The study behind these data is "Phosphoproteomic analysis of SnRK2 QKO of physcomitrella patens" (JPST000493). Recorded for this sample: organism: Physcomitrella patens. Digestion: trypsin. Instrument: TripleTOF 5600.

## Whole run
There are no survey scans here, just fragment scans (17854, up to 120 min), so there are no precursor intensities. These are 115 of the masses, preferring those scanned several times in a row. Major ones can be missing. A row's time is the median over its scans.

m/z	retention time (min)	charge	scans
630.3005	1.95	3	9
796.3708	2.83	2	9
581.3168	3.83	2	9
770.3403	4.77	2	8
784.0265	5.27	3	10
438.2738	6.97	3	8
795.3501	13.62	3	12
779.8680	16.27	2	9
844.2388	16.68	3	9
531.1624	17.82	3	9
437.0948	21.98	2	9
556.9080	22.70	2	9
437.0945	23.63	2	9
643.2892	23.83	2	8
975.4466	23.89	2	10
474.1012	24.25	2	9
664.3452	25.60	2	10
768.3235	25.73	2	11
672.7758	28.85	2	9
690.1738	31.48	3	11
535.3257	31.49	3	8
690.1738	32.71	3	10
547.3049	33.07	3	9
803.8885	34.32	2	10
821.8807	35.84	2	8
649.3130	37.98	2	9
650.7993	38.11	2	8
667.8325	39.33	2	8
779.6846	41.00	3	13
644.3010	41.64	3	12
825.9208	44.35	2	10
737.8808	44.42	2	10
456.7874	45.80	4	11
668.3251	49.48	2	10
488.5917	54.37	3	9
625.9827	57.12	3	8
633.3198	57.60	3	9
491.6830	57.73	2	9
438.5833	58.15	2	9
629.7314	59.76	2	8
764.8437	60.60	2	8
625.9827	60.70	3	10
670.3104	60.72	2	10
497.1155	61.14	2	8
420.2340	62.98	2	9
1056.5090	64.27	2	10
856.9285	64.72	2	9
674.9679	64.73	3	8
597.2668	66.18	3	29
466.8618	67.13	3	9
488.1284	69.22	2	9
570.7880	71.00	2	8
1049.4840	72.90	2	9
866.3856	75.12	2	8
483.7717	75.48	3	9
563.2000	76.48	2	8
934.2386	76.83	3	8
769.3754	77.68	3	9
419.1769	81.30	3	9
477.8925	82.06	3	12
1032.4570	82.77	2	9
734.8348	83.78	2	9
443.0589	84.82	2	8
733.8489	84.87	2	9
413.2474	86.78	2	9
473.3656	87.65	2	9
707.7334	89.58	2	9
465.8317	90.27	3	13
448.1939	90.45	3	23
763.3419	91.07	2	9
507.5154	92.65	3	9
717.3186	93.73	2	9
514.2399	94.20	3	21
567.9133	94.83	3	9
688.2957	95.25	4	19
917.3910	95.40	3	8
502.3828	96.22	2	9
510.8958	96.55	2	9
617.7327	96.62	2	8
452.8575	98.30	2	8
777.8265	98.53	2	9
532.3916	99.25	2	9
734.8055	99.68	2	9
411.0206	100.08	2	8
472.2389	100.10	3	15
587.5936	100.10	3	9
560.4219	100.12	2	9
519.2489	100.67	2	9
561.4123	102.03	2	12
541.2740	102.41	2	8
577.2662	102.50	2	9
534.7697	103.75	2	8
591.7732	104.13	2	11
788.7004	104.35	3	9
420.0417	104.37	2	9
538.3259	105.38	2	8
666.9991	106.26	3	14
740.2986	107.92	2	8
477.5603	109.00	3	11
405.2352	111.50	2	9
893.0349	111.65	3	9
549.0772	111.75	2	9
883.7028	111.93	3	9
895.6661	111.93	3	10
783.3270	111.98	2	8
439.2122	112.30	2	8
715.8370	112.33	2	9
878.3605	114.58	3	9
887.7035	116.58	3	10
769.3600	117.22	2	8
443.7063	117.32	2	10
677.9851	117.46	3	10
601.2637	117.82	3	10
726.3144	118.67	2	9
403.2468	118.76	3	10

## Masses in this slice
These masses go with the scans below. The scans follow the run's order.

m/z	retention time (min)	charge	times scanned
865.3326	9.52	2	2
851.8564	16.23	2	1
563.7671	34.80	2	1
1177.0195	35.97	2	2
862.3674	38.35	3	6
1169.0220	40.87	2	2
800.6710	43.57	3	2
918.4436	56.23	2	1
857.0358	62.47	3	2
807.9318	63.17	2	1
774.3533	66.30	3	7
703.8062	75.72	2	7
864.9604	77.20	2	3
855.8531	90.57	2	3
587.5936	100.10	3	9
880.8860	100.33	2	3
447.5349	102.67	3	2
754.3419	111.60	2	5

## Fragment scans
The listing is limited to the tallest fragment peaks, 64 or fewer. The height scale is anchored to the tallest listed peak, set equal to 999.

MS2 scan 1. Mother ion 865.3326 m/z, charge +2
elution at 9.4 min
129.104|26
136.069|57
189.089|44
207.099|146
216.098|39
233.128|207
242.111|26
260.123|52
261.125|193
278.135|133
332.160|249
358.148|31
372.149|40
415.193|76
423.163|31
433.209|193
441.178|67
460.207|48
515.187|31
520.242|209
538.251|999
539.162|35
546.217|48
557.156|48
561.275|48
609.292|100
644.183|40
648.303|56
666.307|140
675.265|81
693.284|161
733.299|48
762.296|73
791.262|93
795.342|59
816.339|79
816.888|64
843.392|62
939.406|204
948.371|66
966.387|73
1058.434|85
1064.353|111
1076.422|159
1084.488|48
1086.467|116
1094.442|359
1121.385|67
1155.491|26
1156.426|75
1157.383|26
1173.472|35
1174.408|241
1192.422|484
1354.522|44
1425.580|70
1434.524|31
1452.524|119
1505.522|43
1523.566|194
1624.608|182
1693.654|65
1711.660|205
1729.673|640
Likeliest peptide: TNS(+79.97)SSSFGSEGAPYATS
Estimated confidence: 40%
Runners-up: TNSS(+79.97)SSFGSEGAPYATS (confidence 35%); TNSSS(+79.97)SFGSEGAPYATS (confidence 15%); T(+79.97)NSSSSFGSEGAPYATS (confidence 5%)
Peak identities, taking the likeliest candidate: y5 = 538.25, b12 = 1192.42, b12-98 = 1094.44, internal-APY = 332.16, b12-18 = 1174.41, y5-18 = 520.24, internal-PY-28 = 233.13, y10 = 939.41, b15 = 1523.57, internal-PY = 261.13, internal-PYAT = 433.21, b16 = 1624.61, b7-98 = 693.28, y2 = 207.10, y7 = 666.31, y3 = 278.14, b14 = 1452.52, y11 = 1086.47, b10 = 1064.35, y6 = 609.29, b7 = 791.26, precursor-98^2 = 816.34, b10-98 = 966.39, b15-98 = 1425.58, b11 = 1121.39, y8 = 795.34, y7-18 = 648.30, y3-18 = 260.12, b6-98 = 546.22, b5 = 557.16, y2-18 = 189.09, b4-98 = 372.15, b6 = 644.18, b2 = 216.10, b14-18 = 1434.52, y12-18 = 1155.49

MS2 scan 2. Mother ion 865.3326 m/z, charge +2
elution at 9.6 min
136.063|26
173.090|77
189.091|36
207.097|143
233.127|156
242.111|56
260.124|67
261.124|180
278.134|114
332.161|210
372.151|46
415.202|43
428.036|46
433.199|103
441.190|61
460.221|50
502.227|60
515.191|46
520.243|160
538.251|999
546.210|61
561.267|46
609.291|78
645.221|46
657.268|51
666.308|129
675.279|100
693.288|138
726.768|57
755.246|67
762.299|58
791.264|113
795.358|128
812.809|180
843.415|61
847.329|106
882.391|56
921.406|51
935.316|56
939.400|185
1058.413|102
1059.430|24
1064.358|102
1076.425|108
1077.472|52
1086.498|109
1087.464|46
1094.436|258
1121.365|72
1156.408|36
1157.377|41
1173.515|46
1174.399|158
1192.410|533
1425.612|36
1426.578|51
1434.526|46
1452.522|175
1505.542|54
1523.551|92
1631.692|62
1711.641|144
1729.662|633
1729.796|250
Likeliest peptide: TNSS(+79.97)SSFGSEGAPYATS
Estimated confidence: 30%
Runners-up: TNSSS(+79.97)SFGSEGAPYATS (confidence 20%); TNS(+79.97)SSSFGSEGAPYATS (confidence 20%); T(+79.97)NSSSSFGSEGAPYATS (confidence 15%)
Peak identities, taking the likeliest candidate: y5 = 538.25, precursor = 1729.66, b12 = 1192.41, b12-98 = 1094.44, internal-APY = 332.16, y10 = 939.40, internal-PY = 261.12, b14 = 1452.52, y5-18 = 520.24, b12-18 = 1174.40, internal-PY-28 = 233.13, y2 = 207.10, b7-98 = 693.29, y7 = 666.31, y8 = 795.36, y3 = 278.13, b7 = 791.26, b10 = 1064.36, b15 = 1523.55, y6 = 609.29, internal-AT = 173.09, b11 = 1121.37, y3-18 = 260.12, y4 = 441.19, b6-98 = 546.21, y9 = 882.39, b9 = 935.32, b15-18 = 1505.54, y10-18 = 921.41, b4-98 = 372.15, y12 = 1173.52, b14-18 = 1434.53, y2-18 = 189.09, b15-98 = 1425.61

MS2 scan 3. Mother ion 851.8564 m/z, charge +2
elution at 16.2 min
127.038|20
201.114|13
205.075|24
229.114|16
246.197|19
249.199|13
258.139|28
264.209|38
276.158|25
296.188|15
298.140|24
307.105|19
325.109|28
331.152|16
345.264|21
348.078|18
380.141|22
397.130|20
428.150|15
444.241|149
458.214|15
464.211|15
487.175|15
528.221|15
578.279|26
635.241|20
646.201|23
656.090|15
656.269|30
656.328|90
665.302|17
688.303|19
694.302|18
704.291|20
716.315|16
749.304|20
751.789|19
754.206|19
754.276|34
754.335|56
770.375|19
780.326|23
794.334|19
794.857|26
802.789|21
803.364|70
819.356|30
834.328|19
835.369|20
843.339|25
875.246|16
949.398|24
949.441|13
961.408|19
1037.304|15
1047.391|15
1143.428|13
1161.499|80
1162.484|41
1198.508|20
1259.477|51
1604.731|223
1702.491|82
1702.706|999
Likeliest peptide: T(+79.97)VSHGNQENPDPAEK
Estimated confidence: 65%
Runners-up: TVS(+79.97)HGNQENPDPAEK (confidence 25%)
Peak identities, taking the likeliest candidate: precursor = 1702.71, y4 = 444.24, y6 = 656.33, b11-98 = 1161.50, b11 = 1259.48, b6-98 = 578.28, precursor-17^2 = 843.34, y2 = 276.16, b9-98 = 949.40, b8-98 = 835.37, y7 = 770.38, b13-98^2 = 665.30, b4-18 = 487.18, b9 = 1047.39

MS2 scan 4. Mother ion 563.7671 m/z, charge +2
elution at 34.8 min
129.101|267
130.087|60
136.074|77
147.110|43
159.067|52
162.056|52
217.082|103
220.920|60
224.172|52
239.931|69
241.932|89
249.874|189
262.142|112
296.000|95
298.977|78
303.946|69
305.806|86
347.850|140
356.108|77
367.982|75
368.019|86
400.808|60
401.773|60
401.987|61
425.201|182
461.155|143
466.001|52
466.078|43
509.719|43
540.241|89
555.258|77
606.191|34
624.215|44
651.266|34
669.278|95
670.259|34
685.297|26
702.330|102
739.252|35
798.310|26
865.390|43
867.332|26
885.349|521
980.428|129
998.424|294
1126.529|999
Likeliest peptide: KISEEDYDK
Estimated confidence: 99%
Runners-up: none found
Peak identities: precursor = 1126.53, y7 = 885.35, y8 = 998.42, y1-18 = 129.10, y3 = 425.20, internal-SEED = 461.16, b8 = 980.43, y2 = 262.14, b6 = 702.33, y5 = 669.28, y4 = 540.24, immonium Y = 136.07, precursor-17^2 = 555.26, y1-17 = 130.09, b2-18 = 224.17, b7 = 865.39, y5-18 = 651.27, b6-17 = 685.30, y6 = 798.31, y7-18 = 867.33

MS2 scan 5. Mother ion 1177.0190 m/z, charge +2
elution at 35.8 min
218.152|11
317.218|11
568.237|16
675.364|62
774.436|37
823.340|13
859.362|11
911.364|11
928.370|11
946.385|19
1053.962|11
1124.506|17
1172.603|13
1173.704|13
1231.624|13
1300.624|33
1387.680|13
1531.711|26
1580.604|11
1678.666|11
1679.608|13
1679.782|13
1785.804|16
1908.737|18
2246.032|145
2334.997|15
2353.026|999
Likeliest peptide: VFSSM(+31.99)FGSSC(+57.02)NEDVVTEQVAK
Estimated confidence: 35%
Runners-up: none found
Peak identities: precursor = 2353.03, y6 = 675.36, y7 = 774.44, b17 = 1908.74, y11 = 1231.62, b15 = 1678.67, y2 = 218.15, y3 = 317.22, y19^2 = 1053.96

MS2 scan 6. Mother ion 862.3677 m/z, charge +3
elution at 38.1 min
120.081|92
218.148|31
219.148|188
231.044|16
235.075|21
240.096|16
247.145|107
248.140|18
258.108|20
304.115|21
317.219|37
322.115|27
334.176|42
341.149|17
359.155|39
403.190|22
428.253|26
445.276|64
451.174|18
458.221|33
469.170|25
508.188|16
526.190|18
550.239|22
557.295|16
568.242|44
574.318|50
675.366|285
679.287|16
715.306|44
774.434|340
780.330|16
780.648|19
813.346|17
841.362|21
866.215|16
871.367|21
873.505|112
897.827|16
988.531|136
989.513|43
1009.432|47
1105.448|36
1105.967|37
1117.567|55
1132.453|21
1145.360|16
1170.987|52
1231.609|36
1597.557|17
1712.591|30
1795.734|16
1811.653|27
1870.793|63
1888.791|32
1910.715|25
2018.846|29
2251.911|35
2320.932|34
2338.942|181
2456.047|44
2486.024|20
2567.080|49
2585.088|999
Likeliest peptide: VFSSM(+15.99)FGSSC(+305.07)NEDVVTEQVAK
Estimated confidence: 85%
Runners-up: none found
Peak identities: precursor = 2585.09, y7 = 774.43, y6 = 675.37, a2 = 219.15, y19 = 2338.94, y9 = 988.53, y8 = 873.51, b2 = 247.15, immonium F = 120.08, y4 = 445.28, y15 = 1870.79, y10 = 1117.57, y5 = 574.32, y16^2 = 1009.43, b5 = 568.24, b6 = 715.31, b3 = 334.18, internal-TEQ = 359.16, y3 = 317.22, y11 = 1231.61, y18 = 2251.91, y19-18 = 2320.93, internal-VTEQ = 458.22, y2 = 218.15, b13 = 1712.59, b14 = 1811.65, y4-17 = 428.25, b15 = 1910.72, b4-18 = 403.19, b5-18 = 550.24, b8-18 = 841.36, internal-SM(+15.99) = 235.08, y20 = 2486.02, internal-EQ = 258.11, b12 = 1597.56, y14-18 = 1795.73, y5-17 = 557.30, internal-EQ-18 = 240.10

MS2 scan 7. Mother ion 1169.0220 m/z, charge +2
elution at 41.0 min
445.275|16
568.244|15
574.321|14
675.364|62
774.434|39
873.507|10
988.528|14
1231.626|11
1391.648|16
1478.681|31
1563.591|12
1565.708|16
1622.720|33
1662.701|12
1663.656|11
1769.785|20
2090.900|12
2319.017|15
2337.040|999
Relative to scan 6, the neutral mass is about 248.05 Da lighter. Shared peaks include that scan's b5, y4, y5, y6, y7, y8, y9 and y11. Shifted by that mass: that scan's b14 to 1563.59, y15 to 1622.72, y19 to 2090.90.
Likeliest peptide: VFSSM(+15.99)FGSSC(+57.02)NEDVVTEQVAK
Estimated confidence: 99%
Runners-up: none found
Peak identities: precursor = 2337.04, y6 = 675.36, y7 = 774.43, y15 = 1622.72, y13 = 1478.68, y16 = 1769.79, y14 = 1565.71, y12 = 1391.65, y4 = 445.28, b5 = 568.24, y5 = 574.32, y9 = 988.53, b15 = 1662.70, y19 = 2090.90, b14 = 1563.59, y11 = 1231.63, y8 = 873.51

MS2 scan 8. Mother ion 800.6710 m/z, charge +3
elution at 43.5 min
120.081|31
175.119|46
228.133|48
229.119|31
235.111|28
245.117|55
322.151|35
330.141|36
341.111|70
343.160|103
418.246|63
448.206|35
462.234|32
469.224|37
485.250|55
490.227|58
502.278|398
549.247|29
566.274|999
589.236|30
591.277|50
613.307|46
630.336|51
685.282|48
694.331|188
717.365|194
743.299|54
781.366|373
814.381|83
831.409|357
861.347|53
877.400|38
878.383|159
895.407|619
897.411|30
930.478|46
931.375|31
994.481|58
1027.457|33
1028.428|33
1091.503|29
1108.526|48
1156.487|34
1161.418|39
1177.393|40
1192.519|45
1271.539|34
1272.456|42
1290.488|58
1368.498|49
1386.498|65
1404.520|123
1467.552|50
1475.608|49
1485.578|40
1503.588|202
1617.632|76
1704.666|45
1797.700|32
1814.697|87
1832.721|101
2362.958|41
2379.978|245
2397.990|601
Likeliest peptide: not identified

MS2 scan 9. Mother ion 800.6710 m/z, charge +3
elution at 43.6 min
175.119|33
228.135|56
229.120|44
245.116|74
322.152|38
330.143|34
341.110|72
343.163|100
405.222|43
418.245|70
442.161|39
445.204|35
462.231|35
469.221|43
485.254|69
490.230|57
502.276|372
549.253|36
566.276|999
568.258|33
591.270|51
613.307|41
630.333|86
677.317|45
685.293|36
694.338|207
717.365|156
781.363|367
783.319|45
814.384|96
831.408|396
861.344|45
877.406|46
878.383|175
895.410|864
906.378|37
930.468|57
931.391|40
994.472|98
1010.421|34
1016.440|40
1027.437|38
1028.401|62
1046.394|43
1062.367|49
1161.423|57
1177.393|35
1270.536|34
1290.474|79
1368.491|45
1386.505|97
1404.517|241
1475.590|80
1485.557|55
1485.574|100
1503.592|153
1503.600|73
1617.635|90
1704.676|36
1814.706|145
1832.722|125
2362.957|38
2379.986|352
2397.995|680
Likeliest peptide: unknown

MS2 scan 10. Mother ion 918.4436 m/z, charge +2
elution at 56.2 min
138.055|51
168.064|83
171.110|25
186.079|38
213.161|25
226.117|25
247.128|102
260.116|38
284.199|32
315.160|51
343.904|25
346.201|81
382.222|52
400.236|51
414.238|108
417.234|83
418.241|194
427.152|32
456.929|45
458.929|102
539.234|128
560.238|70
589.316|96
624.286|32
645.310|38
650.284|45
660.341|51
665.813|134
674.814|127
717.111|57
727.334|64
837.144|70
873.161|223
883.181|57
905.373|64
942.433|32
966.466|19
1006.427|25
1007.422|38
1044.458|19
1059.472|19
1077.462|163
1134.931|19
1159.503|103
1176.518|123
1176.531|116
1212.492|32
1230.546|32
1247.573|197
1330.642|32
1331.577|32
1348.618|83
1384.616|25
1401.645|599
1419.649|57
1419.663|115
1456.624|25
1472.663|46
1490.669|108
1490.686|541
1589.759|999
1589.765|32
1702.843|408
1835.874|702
Likeliest peptide: TASEGGFQNNAVATAAVLD
Estimated confidence: 99%
Runners-up: none found
Peak identities: b17 = 1589.76, precursor = 1835.87, b15-18 = 1401.65, b16 = 1490.69, b18 = 1702.84, b13 = 1247.57, b11 = 1077.46, b12 = 1176.53, b12-17 = 1159.50, y2 = 247.13, y6 = 589.32, y4 = 417.23, b14 = 1348.62, y3 = 346.20, b15 = 1419.65, b16-18 = 1472.66, b7 = 650.28, b14-17 = 1331.58, b13-17 = 1230.55, internal-AVL = 284.20, internal-VL = 213.16, b10 = 1006.43

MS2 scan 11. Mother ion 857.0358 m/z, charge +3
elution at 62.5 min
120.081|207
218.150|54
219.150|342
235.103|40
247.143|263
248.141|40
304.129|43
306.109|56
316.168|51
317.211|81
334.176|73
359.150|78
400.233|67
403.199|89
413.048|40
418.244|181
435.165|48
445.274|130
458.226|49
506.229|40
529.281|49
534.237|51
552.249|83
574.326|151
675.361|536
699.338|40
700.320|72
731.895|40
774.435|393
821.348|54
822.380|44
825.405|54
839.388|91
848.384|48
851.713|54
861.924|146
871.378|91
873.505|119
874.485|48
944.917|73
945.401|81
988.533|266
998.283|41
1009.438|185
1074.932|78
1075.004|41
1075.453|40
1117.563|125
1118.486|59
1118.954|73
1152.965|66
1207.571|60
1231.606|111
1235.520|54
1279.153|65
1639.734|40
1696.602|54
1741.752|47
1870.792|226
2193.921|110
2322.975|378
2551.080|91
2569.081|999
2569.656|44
Against scan 6, the neutral mass is about 16.00 Da lighter. Shared peaks include that scan's y6, y7, y8, y9, y10, y11, y15 and y16^2. Moved by the same mass: scan 6's b5 to 552.25, b13 to 1696.60, y19 to 2322.98.
Likeliest peptide: VFSSMFGSSC(+305.07)NEDVVTEQVAK
Estimated confidence: 85%
Runners-up: none found
Peak identities: precursor = 2569.08, y6 = 675.36, y7 = 774.44, y19 = 2322.98, a2 = 219.15, y9 = 988.53, b2 = 247.14, y15 = 1870.79, immonium F = 120.08, y16^2 = 1009.44, y5 = 574.33, y4 = 445.27, y10 = 1117.56, y8 = 873.51, y11 = 1231.61, b4-18 = 403.20, b5 = 552.25, y17^2 = 1074.93, b3 = 334.18, y19-18^2 = 1152.97, internal-SSM = 306.11, y2 = 218.15, y20^2 = 1235.52, b13 = 1696.60, b3-18 = 316.17, b5-18 = 534.24, internal-VTEQ = 458.23

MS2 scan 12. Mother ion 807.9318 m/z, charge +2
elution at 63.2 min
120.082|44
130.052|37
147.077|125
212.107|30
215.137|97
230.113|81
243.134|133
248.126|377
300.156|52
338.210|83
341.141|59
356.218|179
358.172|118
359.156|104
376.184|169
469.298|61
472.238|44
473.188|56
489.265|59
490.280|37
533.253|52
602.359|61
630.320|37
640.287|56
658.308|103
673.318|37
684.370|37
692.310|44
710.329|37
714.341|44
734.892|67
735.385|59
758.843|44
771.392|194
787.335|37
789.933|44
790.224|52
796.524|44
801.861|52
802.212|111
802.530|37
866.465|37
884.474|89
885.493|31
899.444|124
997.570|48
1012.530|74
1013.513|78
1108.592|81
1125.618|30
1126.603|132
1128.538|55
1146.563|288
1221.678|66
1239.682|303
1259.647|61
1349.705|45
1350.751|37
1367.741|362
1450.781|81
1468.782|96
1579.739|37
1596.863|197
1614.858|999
Likeliest peptide: ELLIGKDDELLQTQ
Estimated confidence: 99%
Runners-up: none found
Peak identities: precursor = 1614.86, y2 = 248.13, b12 = 1367.74, b11 = 1239.68, y10 = 1146.56, b3 = 356.22, y3 = 376.18, b2 = 243.13, b10 = 1126.60, y1 = 147.08, y3-18 = 358.17, y3-17 = 359.16, a2 = 215.14, b13 = 1468.78, b8 = 884.47, b3-18 = 338.21, y2-18 = 230.11, b10-18 = 1108.59, b13-18 = 1450.78, b9 = 1013.51, b13^2 = 734.89, b11-18 = 1221.68, b4 = 469.30, y5 = 602.36, y11 = 1259.65, y4 = 489.27, internal-DDEL = 473.19, y10-18 = 1128.54, y4-17 = 472.24, y1-17 = 130.05, y11^2 = 630.32, b12^2 = 684.37, b8-18 = 866.47

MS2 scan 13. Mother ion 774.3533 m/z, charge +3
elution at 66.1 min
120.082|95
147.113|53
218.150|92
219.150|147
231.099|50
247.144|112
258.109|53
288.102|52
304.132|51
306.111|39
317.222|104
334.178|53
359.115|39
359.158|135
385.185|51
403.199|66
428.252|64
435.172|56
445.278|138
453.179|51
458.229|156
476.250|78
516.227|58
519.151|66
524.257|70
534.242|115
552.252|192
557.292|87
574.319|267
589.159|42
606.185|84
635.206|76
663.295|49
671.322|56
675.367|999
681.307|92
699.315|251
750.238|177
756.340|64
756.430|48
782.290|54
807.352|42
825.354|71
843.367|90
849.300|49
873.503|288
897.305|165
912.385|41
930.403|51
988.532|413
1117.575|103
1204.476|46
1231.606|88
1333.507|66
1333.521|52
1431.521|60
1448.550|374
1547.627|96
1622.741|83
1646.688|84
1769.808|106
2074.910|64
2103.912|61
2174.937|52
Against scan 7, this peptide measures about 15.99 Da lighter. The peaks in common include scan 7's y4, y5, y6, y8, y9, y11, y15 and y16. Shifted by that mass: scan 7's b5 to 552.25, b14 to 1547.63, b15 to 1646.69, y19 to 2074.91.
Likeliest peptide: VFSSMFGSSC(+57.02)NEDVVTEQVAK
Estimated confidence: 99%
Runners-up: none found
Peak identities: y6 = 675.37, y9 = 988.53, b13 = 1448.55, y8 = 873.50, y5 = 574.32, b6 = 699.32, b5 = 552.25, internal-VTEQ = 458.23, a2 = 219.15, y4 = 445.28, internal-TEQ = 359.16, b5-18 = 534.24, b2 = 247.14, y16 = 1769.81, y3 = 317.22, y10 = 1117.58, b14 = 1547.63, immonium F = 120.08, y2 = 218.15, b6-18 = 681.31, b8 = 843.37, y11 = 1231.61, y5-17 = 557.29, b15 = 1646.69, y15 = 1622.74, b8-18 = 825.35, a5 = 524.26, internal-C(+57.02)NED = 519.15, b4-18 = 403.20, y19 = 2074.91, y4-17 = 428.25, b7 = 756.34, b19 = 2103.91, b13-17 = 1431.52, a6 = 671.32, internal-EQ = 258.11, b3 = 334.18, y1 = 147.11, b20 = 2174.94, internal-SSM-18 = 288.10, b12 = 1333.52, internal-FSSM = 453.18, b9 = 930.40, internal-TE = 231.10, y18^3 = 663.30, y7-18 = 756.43, b11 = 1204.48, b9-18 = 912.39, internal-SSM = 306.11

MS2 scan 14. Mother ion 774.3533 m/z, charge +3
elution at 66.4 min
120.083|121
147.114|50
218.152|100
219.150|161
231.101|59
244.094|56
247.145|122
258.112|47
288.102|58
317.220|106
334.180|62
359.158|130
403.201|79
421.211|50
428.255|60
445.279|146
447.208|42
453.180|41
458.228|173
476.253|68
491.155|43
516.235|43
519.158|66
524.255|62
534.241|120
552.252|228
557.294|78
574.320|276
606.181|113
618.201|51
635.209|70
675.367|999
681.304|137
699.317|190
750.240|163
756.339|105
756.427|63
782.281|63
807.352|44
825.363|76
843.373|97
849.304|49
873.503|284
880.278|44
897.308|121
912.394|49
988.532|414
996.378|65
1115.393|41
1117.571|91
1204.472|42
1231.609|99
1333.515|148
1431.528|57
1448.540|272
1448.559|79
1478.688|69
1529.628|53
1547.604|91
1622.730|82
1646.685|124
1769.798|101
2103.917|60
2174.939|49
Same precursor as scan 13 and at about the same time. Recurring here: scan 13's y5, y6, y8, y9, y10, y11, y15 and y16.
Likeliest peptide: VFSSMFGSSC(+57.02)NEDVVTEQVAK
Estimated confidence: 99%
Runners-up: none found
Peak identities: y6 = 675.37, y9 = 988.53, y8 = 873.50, y5 = 574.32, b13 = 1448.54, b5 = 552.25, b6 = 699.32, internal-VTEQ = 458.23, a2 = 219.15, b12 = 1333.52, y4 = 445.28, b6-18 = 681.30, internal-TEQ = 359.16, b15 = 1646.69, b2 = 247.15, immonium F = 120.08, b5-18 = 534.24, y3 = 317.22, b7 = 756.34, y16 = 1769.80, y2 = 218.15, y11 = 1231.61, b8 = 843.37, b14 = 1547.60, y10 = 1117.57, y15 = 1622.73, b4-18 = 403.20, y5-17 = 557.29, b8-18 = 825.36, y13 = 1478.69, y7-18 = 756.43, b3 = 334.18, a5 = 524.26, b19 = 2103.92, y4-17 = 428.26, b13-17 = 1431.53, internal-NE = 244.09, b14-18 = 1529.63, y1 = 147.11, b4 = 421.21, b20 = 2174.94, b9-18 = 912.39, internal-SC(+57.02)NE = 491.16, b11 = 1204.47, internal-FSSM = 453.18

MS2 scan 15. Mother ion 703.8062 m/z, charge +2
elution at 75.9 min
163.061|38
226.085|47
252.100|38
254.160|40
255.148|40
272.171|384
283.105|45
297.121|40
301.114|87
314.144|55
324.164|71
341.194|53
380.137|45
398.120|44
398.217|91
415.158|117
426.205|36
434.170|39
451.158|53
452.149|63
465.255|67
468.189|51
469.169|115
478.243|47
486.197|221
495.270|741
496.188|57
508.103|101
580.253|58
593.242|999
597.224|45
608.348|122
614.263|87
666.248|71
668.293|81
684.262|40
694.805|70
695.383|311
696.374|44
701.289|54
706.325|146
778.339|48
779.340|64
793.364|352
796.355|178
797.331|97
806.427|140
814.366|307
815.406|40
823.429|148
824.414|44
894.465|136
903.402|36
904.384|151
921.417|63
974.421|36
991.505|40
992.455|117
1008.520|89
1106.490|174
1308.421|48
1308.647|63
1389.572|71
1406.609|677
Likeliest peptide: DGQNAQSLPGS(+79.97)PR
Estimated confidence: 99%
Runners-up: none found
Peak identities: y5 = 593.24, y5-98 = 495.27, precursor = 1406.61, y2 = 272.17, y7 = 793.36, y7-98 = 695.38, b8 = 814.37, b5 = 486.20, b8-18 = 796.36, y10 = 1106.49, y8-17 = 904.38, y8-98 = 823.43, y6 = 706.33, y9-98 = 894.47, y6-98 = 608.35, y9 = 992.46, b4 = 415.16, b5-17 = 469.17, b8-17 = 797.33, y4-98 = 398.22, y10-98 = 1008.52, b6 = 614.26, b3 = 301.11, precursor-18^2 = 694.81, y8 = 921.42, y4 = 496.19, internal-QNA = 314.14, b7 = 701.29, y3-98 = 341.19, b5-18 = 468.19, b6-17 = 597.22, b3-18 = 283.11, b7-17 = 684.26, y2-17 = 255.15, y2-18 = 254.16, y8-18 = 903.40

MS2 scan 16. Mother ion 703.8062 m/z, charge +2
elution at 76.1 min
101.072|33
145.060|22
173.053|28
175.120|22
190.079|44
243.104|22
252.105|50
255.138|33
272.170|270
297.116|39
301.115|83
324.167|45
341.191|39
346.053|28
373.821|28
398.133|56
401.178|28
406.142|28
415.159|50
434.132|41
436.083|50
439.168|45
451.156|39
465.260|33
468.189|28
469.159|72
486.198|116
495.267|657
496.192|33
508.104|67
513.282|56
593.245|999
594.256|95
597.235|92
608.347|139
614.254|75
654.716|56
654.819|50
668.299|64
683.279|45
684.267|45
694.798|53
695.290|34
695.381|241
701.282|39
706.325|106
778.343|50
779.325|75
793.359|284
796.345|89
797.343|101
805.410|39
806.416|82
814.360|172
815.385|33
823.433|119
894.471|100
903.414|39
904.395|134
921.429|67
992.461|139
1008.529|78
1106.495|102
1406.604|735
The same precursor as scan 15 and at about the same time. Recurring here: scan 15's y2, y4, y5, y6, y7, y8, y9 and y10.
Likeliest peptide: DGQNAQSLPGS(+79.97)PR
Estimated confidence: 99%
Runners-up: none found
Peak identities: y5 = 593.25, precursor = 1406.60, y5-98 = 495.27, y7 = 793.36, y2 = 272.17, y7-98 = 695.38, b8 = 814.36, y6-98 = 608.35, y9 = 992.46, y8-17 = 904.40, y8-98 = 823.43, b5 = 486.20, y6 = 706.33, y10 = 1106.50, b8-17 = 797.34, y9-98 = 894.47, b6-17 = 597.24, b8-18 = 796.35, b3 = 301.12, y10-98 = 1008.53, b6 = 614.25, b5-17 = 469.16, y8 = 921.43, b4-17 = 398.13, precursor-18^2 = 694.80, b4 = 415.16, precursor-98^2 = 654.82, b7-18 = 683.28, y3 = 439.17, b7-17 = 684.27, y3-98 = 341.19, b7 = 701.28, y8-18 = 903.41, precursor-17^2 = 695.29, immonium Q = 101.07, y4 = 496.19, b5-18 = 468.19, b2 = 173.05, internal-NAQS = 401.18, a2 = 145.06, y1 = 175.12

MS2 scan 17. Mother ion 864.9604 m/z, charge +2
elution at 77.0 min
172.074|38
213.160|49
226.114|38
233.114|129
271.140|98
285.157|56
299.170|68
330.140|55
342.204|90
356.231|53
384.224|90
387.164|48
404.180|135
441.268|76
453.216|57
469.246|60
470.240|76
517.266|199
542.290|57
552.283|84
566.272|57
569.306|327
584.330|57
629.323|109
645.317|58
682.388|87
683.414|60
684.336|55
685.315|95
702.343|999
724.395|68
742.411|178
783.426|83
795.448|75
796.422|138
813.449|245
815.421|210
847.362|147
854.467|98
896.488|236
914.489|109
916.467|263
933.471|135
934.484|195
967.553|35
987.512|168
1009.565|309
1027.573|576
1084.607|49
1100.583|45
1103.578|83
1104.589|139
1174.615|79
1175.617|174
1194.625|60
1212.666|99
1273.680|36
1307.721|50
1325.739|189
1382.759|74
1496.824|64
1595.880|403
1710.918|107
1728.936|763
Likeliest peptide: LVSQNSLATIGQIGNVD
Estimated confidence: 99%
Runners-up: none found
Peak identities: y7 = 702.34, b10 = 1027.57, b16 = 1595.88, b10-18 = 1009.57, y9 = 916.47, b8 = 813.45, b9-18 = 896.49, y8 = 815.42, y5 = 517.27, b13 = 1325.74, b7 = 742.41, y10 = 987.51, b8-17 = 796.42, y4 = 404.18, y2 = 233.11, b6 = 629.32, b9 = 914.49, b12 = 1212.67, internal-GNV = 271.14, y7-17 = 685.32, internal-IGNV = 384.22, b8-18 = 795.45, b14 = 1382.76, internal-IGQ = 299.17, b7-18 = 724.40, b15 = 1496.82, b12-18 = 1194.63, y6 = 645.32, b5 = 542.29, internal-IGN = 285.16, y7-18 = 684.34, internal-SQN = 330.14, b13-18 = 1307.72, b2 = 213.16, b11 = 1084.61, y11 = 1100.58

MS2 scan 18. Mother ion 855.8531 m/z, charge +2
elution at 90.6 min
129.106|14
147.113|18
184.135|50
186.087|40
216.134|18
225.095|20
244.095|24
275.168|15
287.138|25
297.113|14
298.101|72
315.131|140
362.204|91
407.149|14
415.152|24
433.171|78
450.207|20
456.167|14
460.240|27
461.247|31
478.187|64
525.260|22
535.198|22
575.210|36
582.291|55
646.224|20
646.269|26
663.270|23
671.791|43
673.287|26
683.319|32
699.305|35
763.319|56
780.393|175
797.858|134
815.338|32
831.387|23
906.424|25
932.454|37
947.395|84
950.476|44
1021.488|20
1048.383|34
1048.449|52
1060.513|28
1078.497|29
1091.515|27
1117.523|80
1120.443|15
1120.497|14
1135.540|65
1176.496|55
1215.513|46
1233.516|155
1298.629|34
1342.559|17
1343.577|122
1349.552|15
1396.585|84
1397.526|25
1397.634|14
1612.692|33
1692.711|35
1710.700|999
Likeliest peptide: ANEYGGATS(+79.97)PTGYSQK
Estimated confidence: 98%
Runners-up: none found
Peak identities: precursor = 1710.70, y7 = 780.39, y12 = 1233.52, b3 = 315.13, y3 = 362.20, y13 = 1396.59, y8 = 947.40, b3-17 = 298.10, y12-98 = 1135.54, b4 = 478.19, y14^2 = 763.32, y5 = 582.29, y11 = 1176.50, y9 = 1048.45, y12-18 = 1215.51, y9-98 = 950.48, b2 = 186.09, b6-17 = 575.21, y11-98 = 1078.50, a3 = 287.14, b7 = 663.27, y4 = 525.26, y10-98 = 1021.49, y1 = 147.11, y2 = 275.17, b3-18 = 297.11

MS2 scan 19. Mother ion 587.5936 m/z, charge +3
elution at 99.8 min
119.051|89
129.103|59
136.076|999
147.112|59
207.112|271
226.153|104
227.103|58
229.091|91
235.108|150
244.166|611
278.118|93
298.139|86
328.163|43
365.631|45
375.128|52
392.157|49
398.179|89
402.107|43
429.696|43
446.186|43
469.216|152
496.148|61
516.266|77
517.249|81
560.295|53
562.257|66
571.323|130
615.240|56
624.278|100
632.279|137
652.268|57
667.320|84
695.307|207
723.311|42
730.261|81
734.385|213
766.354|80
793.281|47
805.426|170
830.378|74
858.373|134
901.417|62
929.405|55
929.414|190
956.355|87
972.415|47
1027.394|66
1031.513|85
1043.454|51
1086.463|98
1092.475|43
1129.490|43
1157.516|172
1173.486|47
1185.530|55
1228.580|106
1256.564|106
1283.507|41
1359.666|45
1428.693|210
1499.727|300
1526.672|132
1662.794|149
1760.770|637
Likeliest peptide: YAS(+79.97)GRDPEAYNNVPK
Estimated confidence: 99%
Runners-up: none found
Peak identities: immonium Y = 136.08, precursor = 1760.77, y2 = 244.17, y14-98 = 1499.73, a2 = 207.11, y6 = 734.39, y13-98 = 1428.69, b9-98 = 929.41, y7 = 805.43, b2 = 235.11, b6-98 = 632.28, b8-98 = 858.37, y13 = 1526.67, y5 = 571.32, y2-18 = 226.15, b8 = 956.36, internal-PEA = 298.14, y9 = 1031.51, b5-98 = 517.25, b6 = 730.26, y9^2 = 516.27, b9 = 1027.39, y1-18 = 129.10, y1 = 147.11, internal-PE = 227.10, b5 = 615.24, internal-YNN = 392.16, b6^2 = 365.63, y12 = 1359.67, b10-98 = 1092.48, internal-NNV = 328.16, b3 = 402.11, b8-98^2 = 429.70

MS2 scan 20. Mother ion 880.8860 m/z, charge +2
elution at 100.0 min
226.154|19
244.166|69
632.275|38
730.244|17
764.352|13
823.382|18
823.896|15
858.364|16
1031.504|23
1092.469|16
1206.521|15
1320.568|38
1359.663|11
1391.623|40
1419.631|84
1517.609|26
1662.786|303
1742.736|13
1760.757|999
Same neutral mass as scan 19, in a different charge state and at about the same time. Shared peaks include that scan's b6, y2, y9 and y12.
Likeliest peptide: YAS(+79.97)GRDPEAYNNVPK
Estimated confidence: 99%
Runners-up: none found
Peak identities: precursor = 1760.76, b13-98 = 1419.63, y2 = 244.17, b12-98 = 1320.57, b6-98 = 632.28, b13 = 1517.61, y9 = 1031.50, y2-18 = 226.15, b6 = 730.24, b8-98 = 858.36, b10-98 = 1092.47, b11-98 = 1206.52, y12 = 1359.66

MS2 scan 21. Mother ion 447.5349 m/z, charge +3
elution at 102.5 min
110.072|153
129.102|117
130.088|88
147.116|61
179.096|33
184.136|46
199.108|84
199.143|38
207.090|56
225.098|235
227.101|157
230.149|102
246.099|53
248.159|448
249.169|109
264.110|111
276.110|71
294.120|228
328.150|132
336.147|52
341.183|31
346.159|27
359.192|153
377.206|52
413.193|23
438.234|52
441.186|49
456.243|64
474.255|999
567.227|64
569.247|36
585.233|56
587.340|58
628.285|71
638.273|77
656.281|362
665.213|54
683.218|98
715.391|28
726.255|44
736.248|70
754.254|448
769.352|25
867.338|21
Likeliest peptide: SHS(+79.97)FSGAIPETK
Estimated confidence: 90%
Runners-up: SHSFS(+79.97)GAIPETK (confidence 5%)
Peak identities, taking the likeliest candidate: y4 = 474.26, y2 = 248.16, b7 = 754.25, b7-98 = 656.28, b2 = 225.10, b3-98 = 294.12, internal-PE = 227.10, immonium H = 110.07, y3-18 = 359.19, internal-PET = 328.15, y1-18 = 129.10, y2-18 = 230.15, b6 = 683.22, y1-17 = 130.09, internal-PE-28 = 199.11, b7-18 = 736.25, y4-18 = 456.24, y5 = 587.34, b2-18 = 207.09, b6-18 = 665.21, y3 = 377.21, b4-98 = 441.19, a7 = 726.26, y7 = 715.39, b8 = 867.34

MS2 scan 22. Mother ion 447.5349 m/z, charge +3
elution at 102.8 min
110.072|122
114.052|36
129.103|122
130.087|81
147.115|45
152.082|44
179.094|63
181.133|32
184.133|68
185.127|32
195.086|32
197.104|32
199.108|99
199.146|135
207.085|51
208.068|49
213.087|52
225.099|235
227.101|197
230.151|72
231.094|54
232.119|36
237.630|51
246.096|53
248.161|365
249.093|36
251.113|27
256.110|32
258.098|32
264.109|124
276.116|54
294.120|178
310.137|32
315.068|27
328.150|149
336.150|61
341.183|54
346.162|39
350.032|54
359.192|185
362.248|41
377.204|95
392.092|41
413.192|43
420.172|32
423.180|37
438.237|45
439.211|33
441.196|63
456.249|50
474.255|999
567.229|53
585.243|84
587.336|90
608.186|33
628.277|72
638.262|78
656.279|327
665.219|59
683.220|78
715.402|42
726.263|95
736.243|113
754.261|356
The same precursor as scan 21 and at about the same time. The peaks in common include scan 21's b2, b6, b7, y2, y3, y4, y5 and y7.
Likeliest peptide: SHS(+79.97)FSGAIPETK
Estimated confidence: 95%
Runners-up: none found
Peak identities: y4 = 474.26, y2 = 248.16, b7 = 754.26, b7-98 = 656.28, b2 = 225.10, internal-PE = 227.10, y3-18 = 359.19, b3-98 = 294.12, internal-PET = 328.15, y1-18 = 129.10, immonium H = 110.07, b7-18 = 736.24, internal-PE-28 = 199.11, a7 = 726.26, y3 = 377.20, y5 = 587.34, b6-98 = 585.24, y1-17 = 130.09, b6 = 683.22, y2-18 = 230.15, b4-98 = 441.20, b6-18 = 665.22, b2-18 = 207.09, y4^2 = 237.63, y4-18 = 456.25, y1 = 147.12, y7 = 715.40, b3 = 392.09, b5-18 = 608.19, internal-AI = 185.13, a2 = 197.10

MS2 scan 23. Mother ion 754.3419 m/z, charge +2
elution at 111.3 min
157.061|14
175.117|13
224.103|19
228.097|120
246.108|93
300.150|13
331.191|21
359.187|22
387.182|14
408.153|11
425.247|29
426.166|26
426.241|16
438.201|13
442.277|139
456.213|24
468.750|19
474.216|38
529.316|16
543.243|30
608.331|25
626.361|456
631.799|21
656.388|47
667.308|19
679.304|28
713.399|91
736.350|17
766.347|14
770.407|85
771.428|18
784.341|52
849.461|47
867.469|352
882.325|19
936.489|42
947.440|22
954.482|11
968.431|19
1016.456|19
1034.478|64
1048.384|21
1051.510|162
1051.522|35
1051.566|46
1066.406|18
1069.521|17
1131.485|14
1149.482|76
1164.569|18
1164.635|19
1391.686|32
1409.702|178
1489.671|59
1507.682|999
Likeliest peptide: SSALDS(+79.97)PGSPSPGLR
Estimated confidence: 99%
Runners-up: none found
Peak identities: precursor = 1507.68, y6 = 626.36, y9 = 867.47, y4 = 442.28, b3-18 = 228.10, b3 = 246.11, y7 = 713.40, y8 = 770.41, y11 = 1149.48, y10 = 1034.48, b9-98 = 784.34, y9-18 = 849.46, y10-98 = 936.49, b5 = 474.22, y11-98 = 1051.52, b6-98 = 543.24, y4-17 = 425.25, b5-18 = 456.21, b4 = 359.19, y12^2 = 631.80, b11-18 = 1048.38, b9 = 882.33, y13^2 = 667.31, y10-18 = 1016.46, y10-98^2 = 468.75, b11-98 = 968.43, b11 = 1066.41, y5 = 529.32, b2-18 = 157.06, y11-18 = 1131.49, y1 = 175.12

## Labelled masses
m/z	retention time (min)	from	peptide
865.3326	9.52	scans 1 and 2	TNS(+79.97)SSSFGSEGAPYATS (site uncertain)
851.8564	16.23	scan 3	T(+79.97)VSHGNQENPDPAEK (site uncertain)
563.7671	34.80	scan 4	KISEEDYDK
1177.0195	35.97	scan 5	VFSSM(+31.99)FGSSC(+57.02)NEDVVTEQVAK (only a guess)
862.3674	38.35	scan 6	VFSSM(+15.99)FGSSC(+305.07)NEDVVTEQVAK
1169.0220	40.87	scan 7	VFSSM(+15.99)FGSSC(+57.02)NEDVVTEQVAK
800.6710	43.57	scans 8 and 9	unlabelled
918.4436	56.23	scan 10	TASEGGFQNNAVATAAVLD
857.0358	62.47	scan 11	VFSSMFGSSC(+305.07)NEDVVTEQVAK
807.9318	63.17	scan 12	ELLIGKDDELLQTQ
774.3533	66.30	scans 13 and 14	VFSSMFGSSC(+57.02)NEDVVTEQVAK
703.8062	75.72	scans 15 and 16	DGQNAQSLPGS(+79.97)PR
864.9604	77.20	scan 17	LVSQNSLATIGQIGNVD
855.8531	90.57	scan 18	ANEYGGATS(+79.97)PTGYSQK
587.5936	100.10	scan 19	YAS(+79.97)GRDPEAYNNVPK
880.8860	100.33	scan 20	YAS(+79.97)GRDPEAYNNVPK
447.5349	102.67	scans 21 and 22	SHS(+79.97)FSGAIPETK
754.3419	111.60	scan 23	SSALDS(+79.97)PGSPSPGLR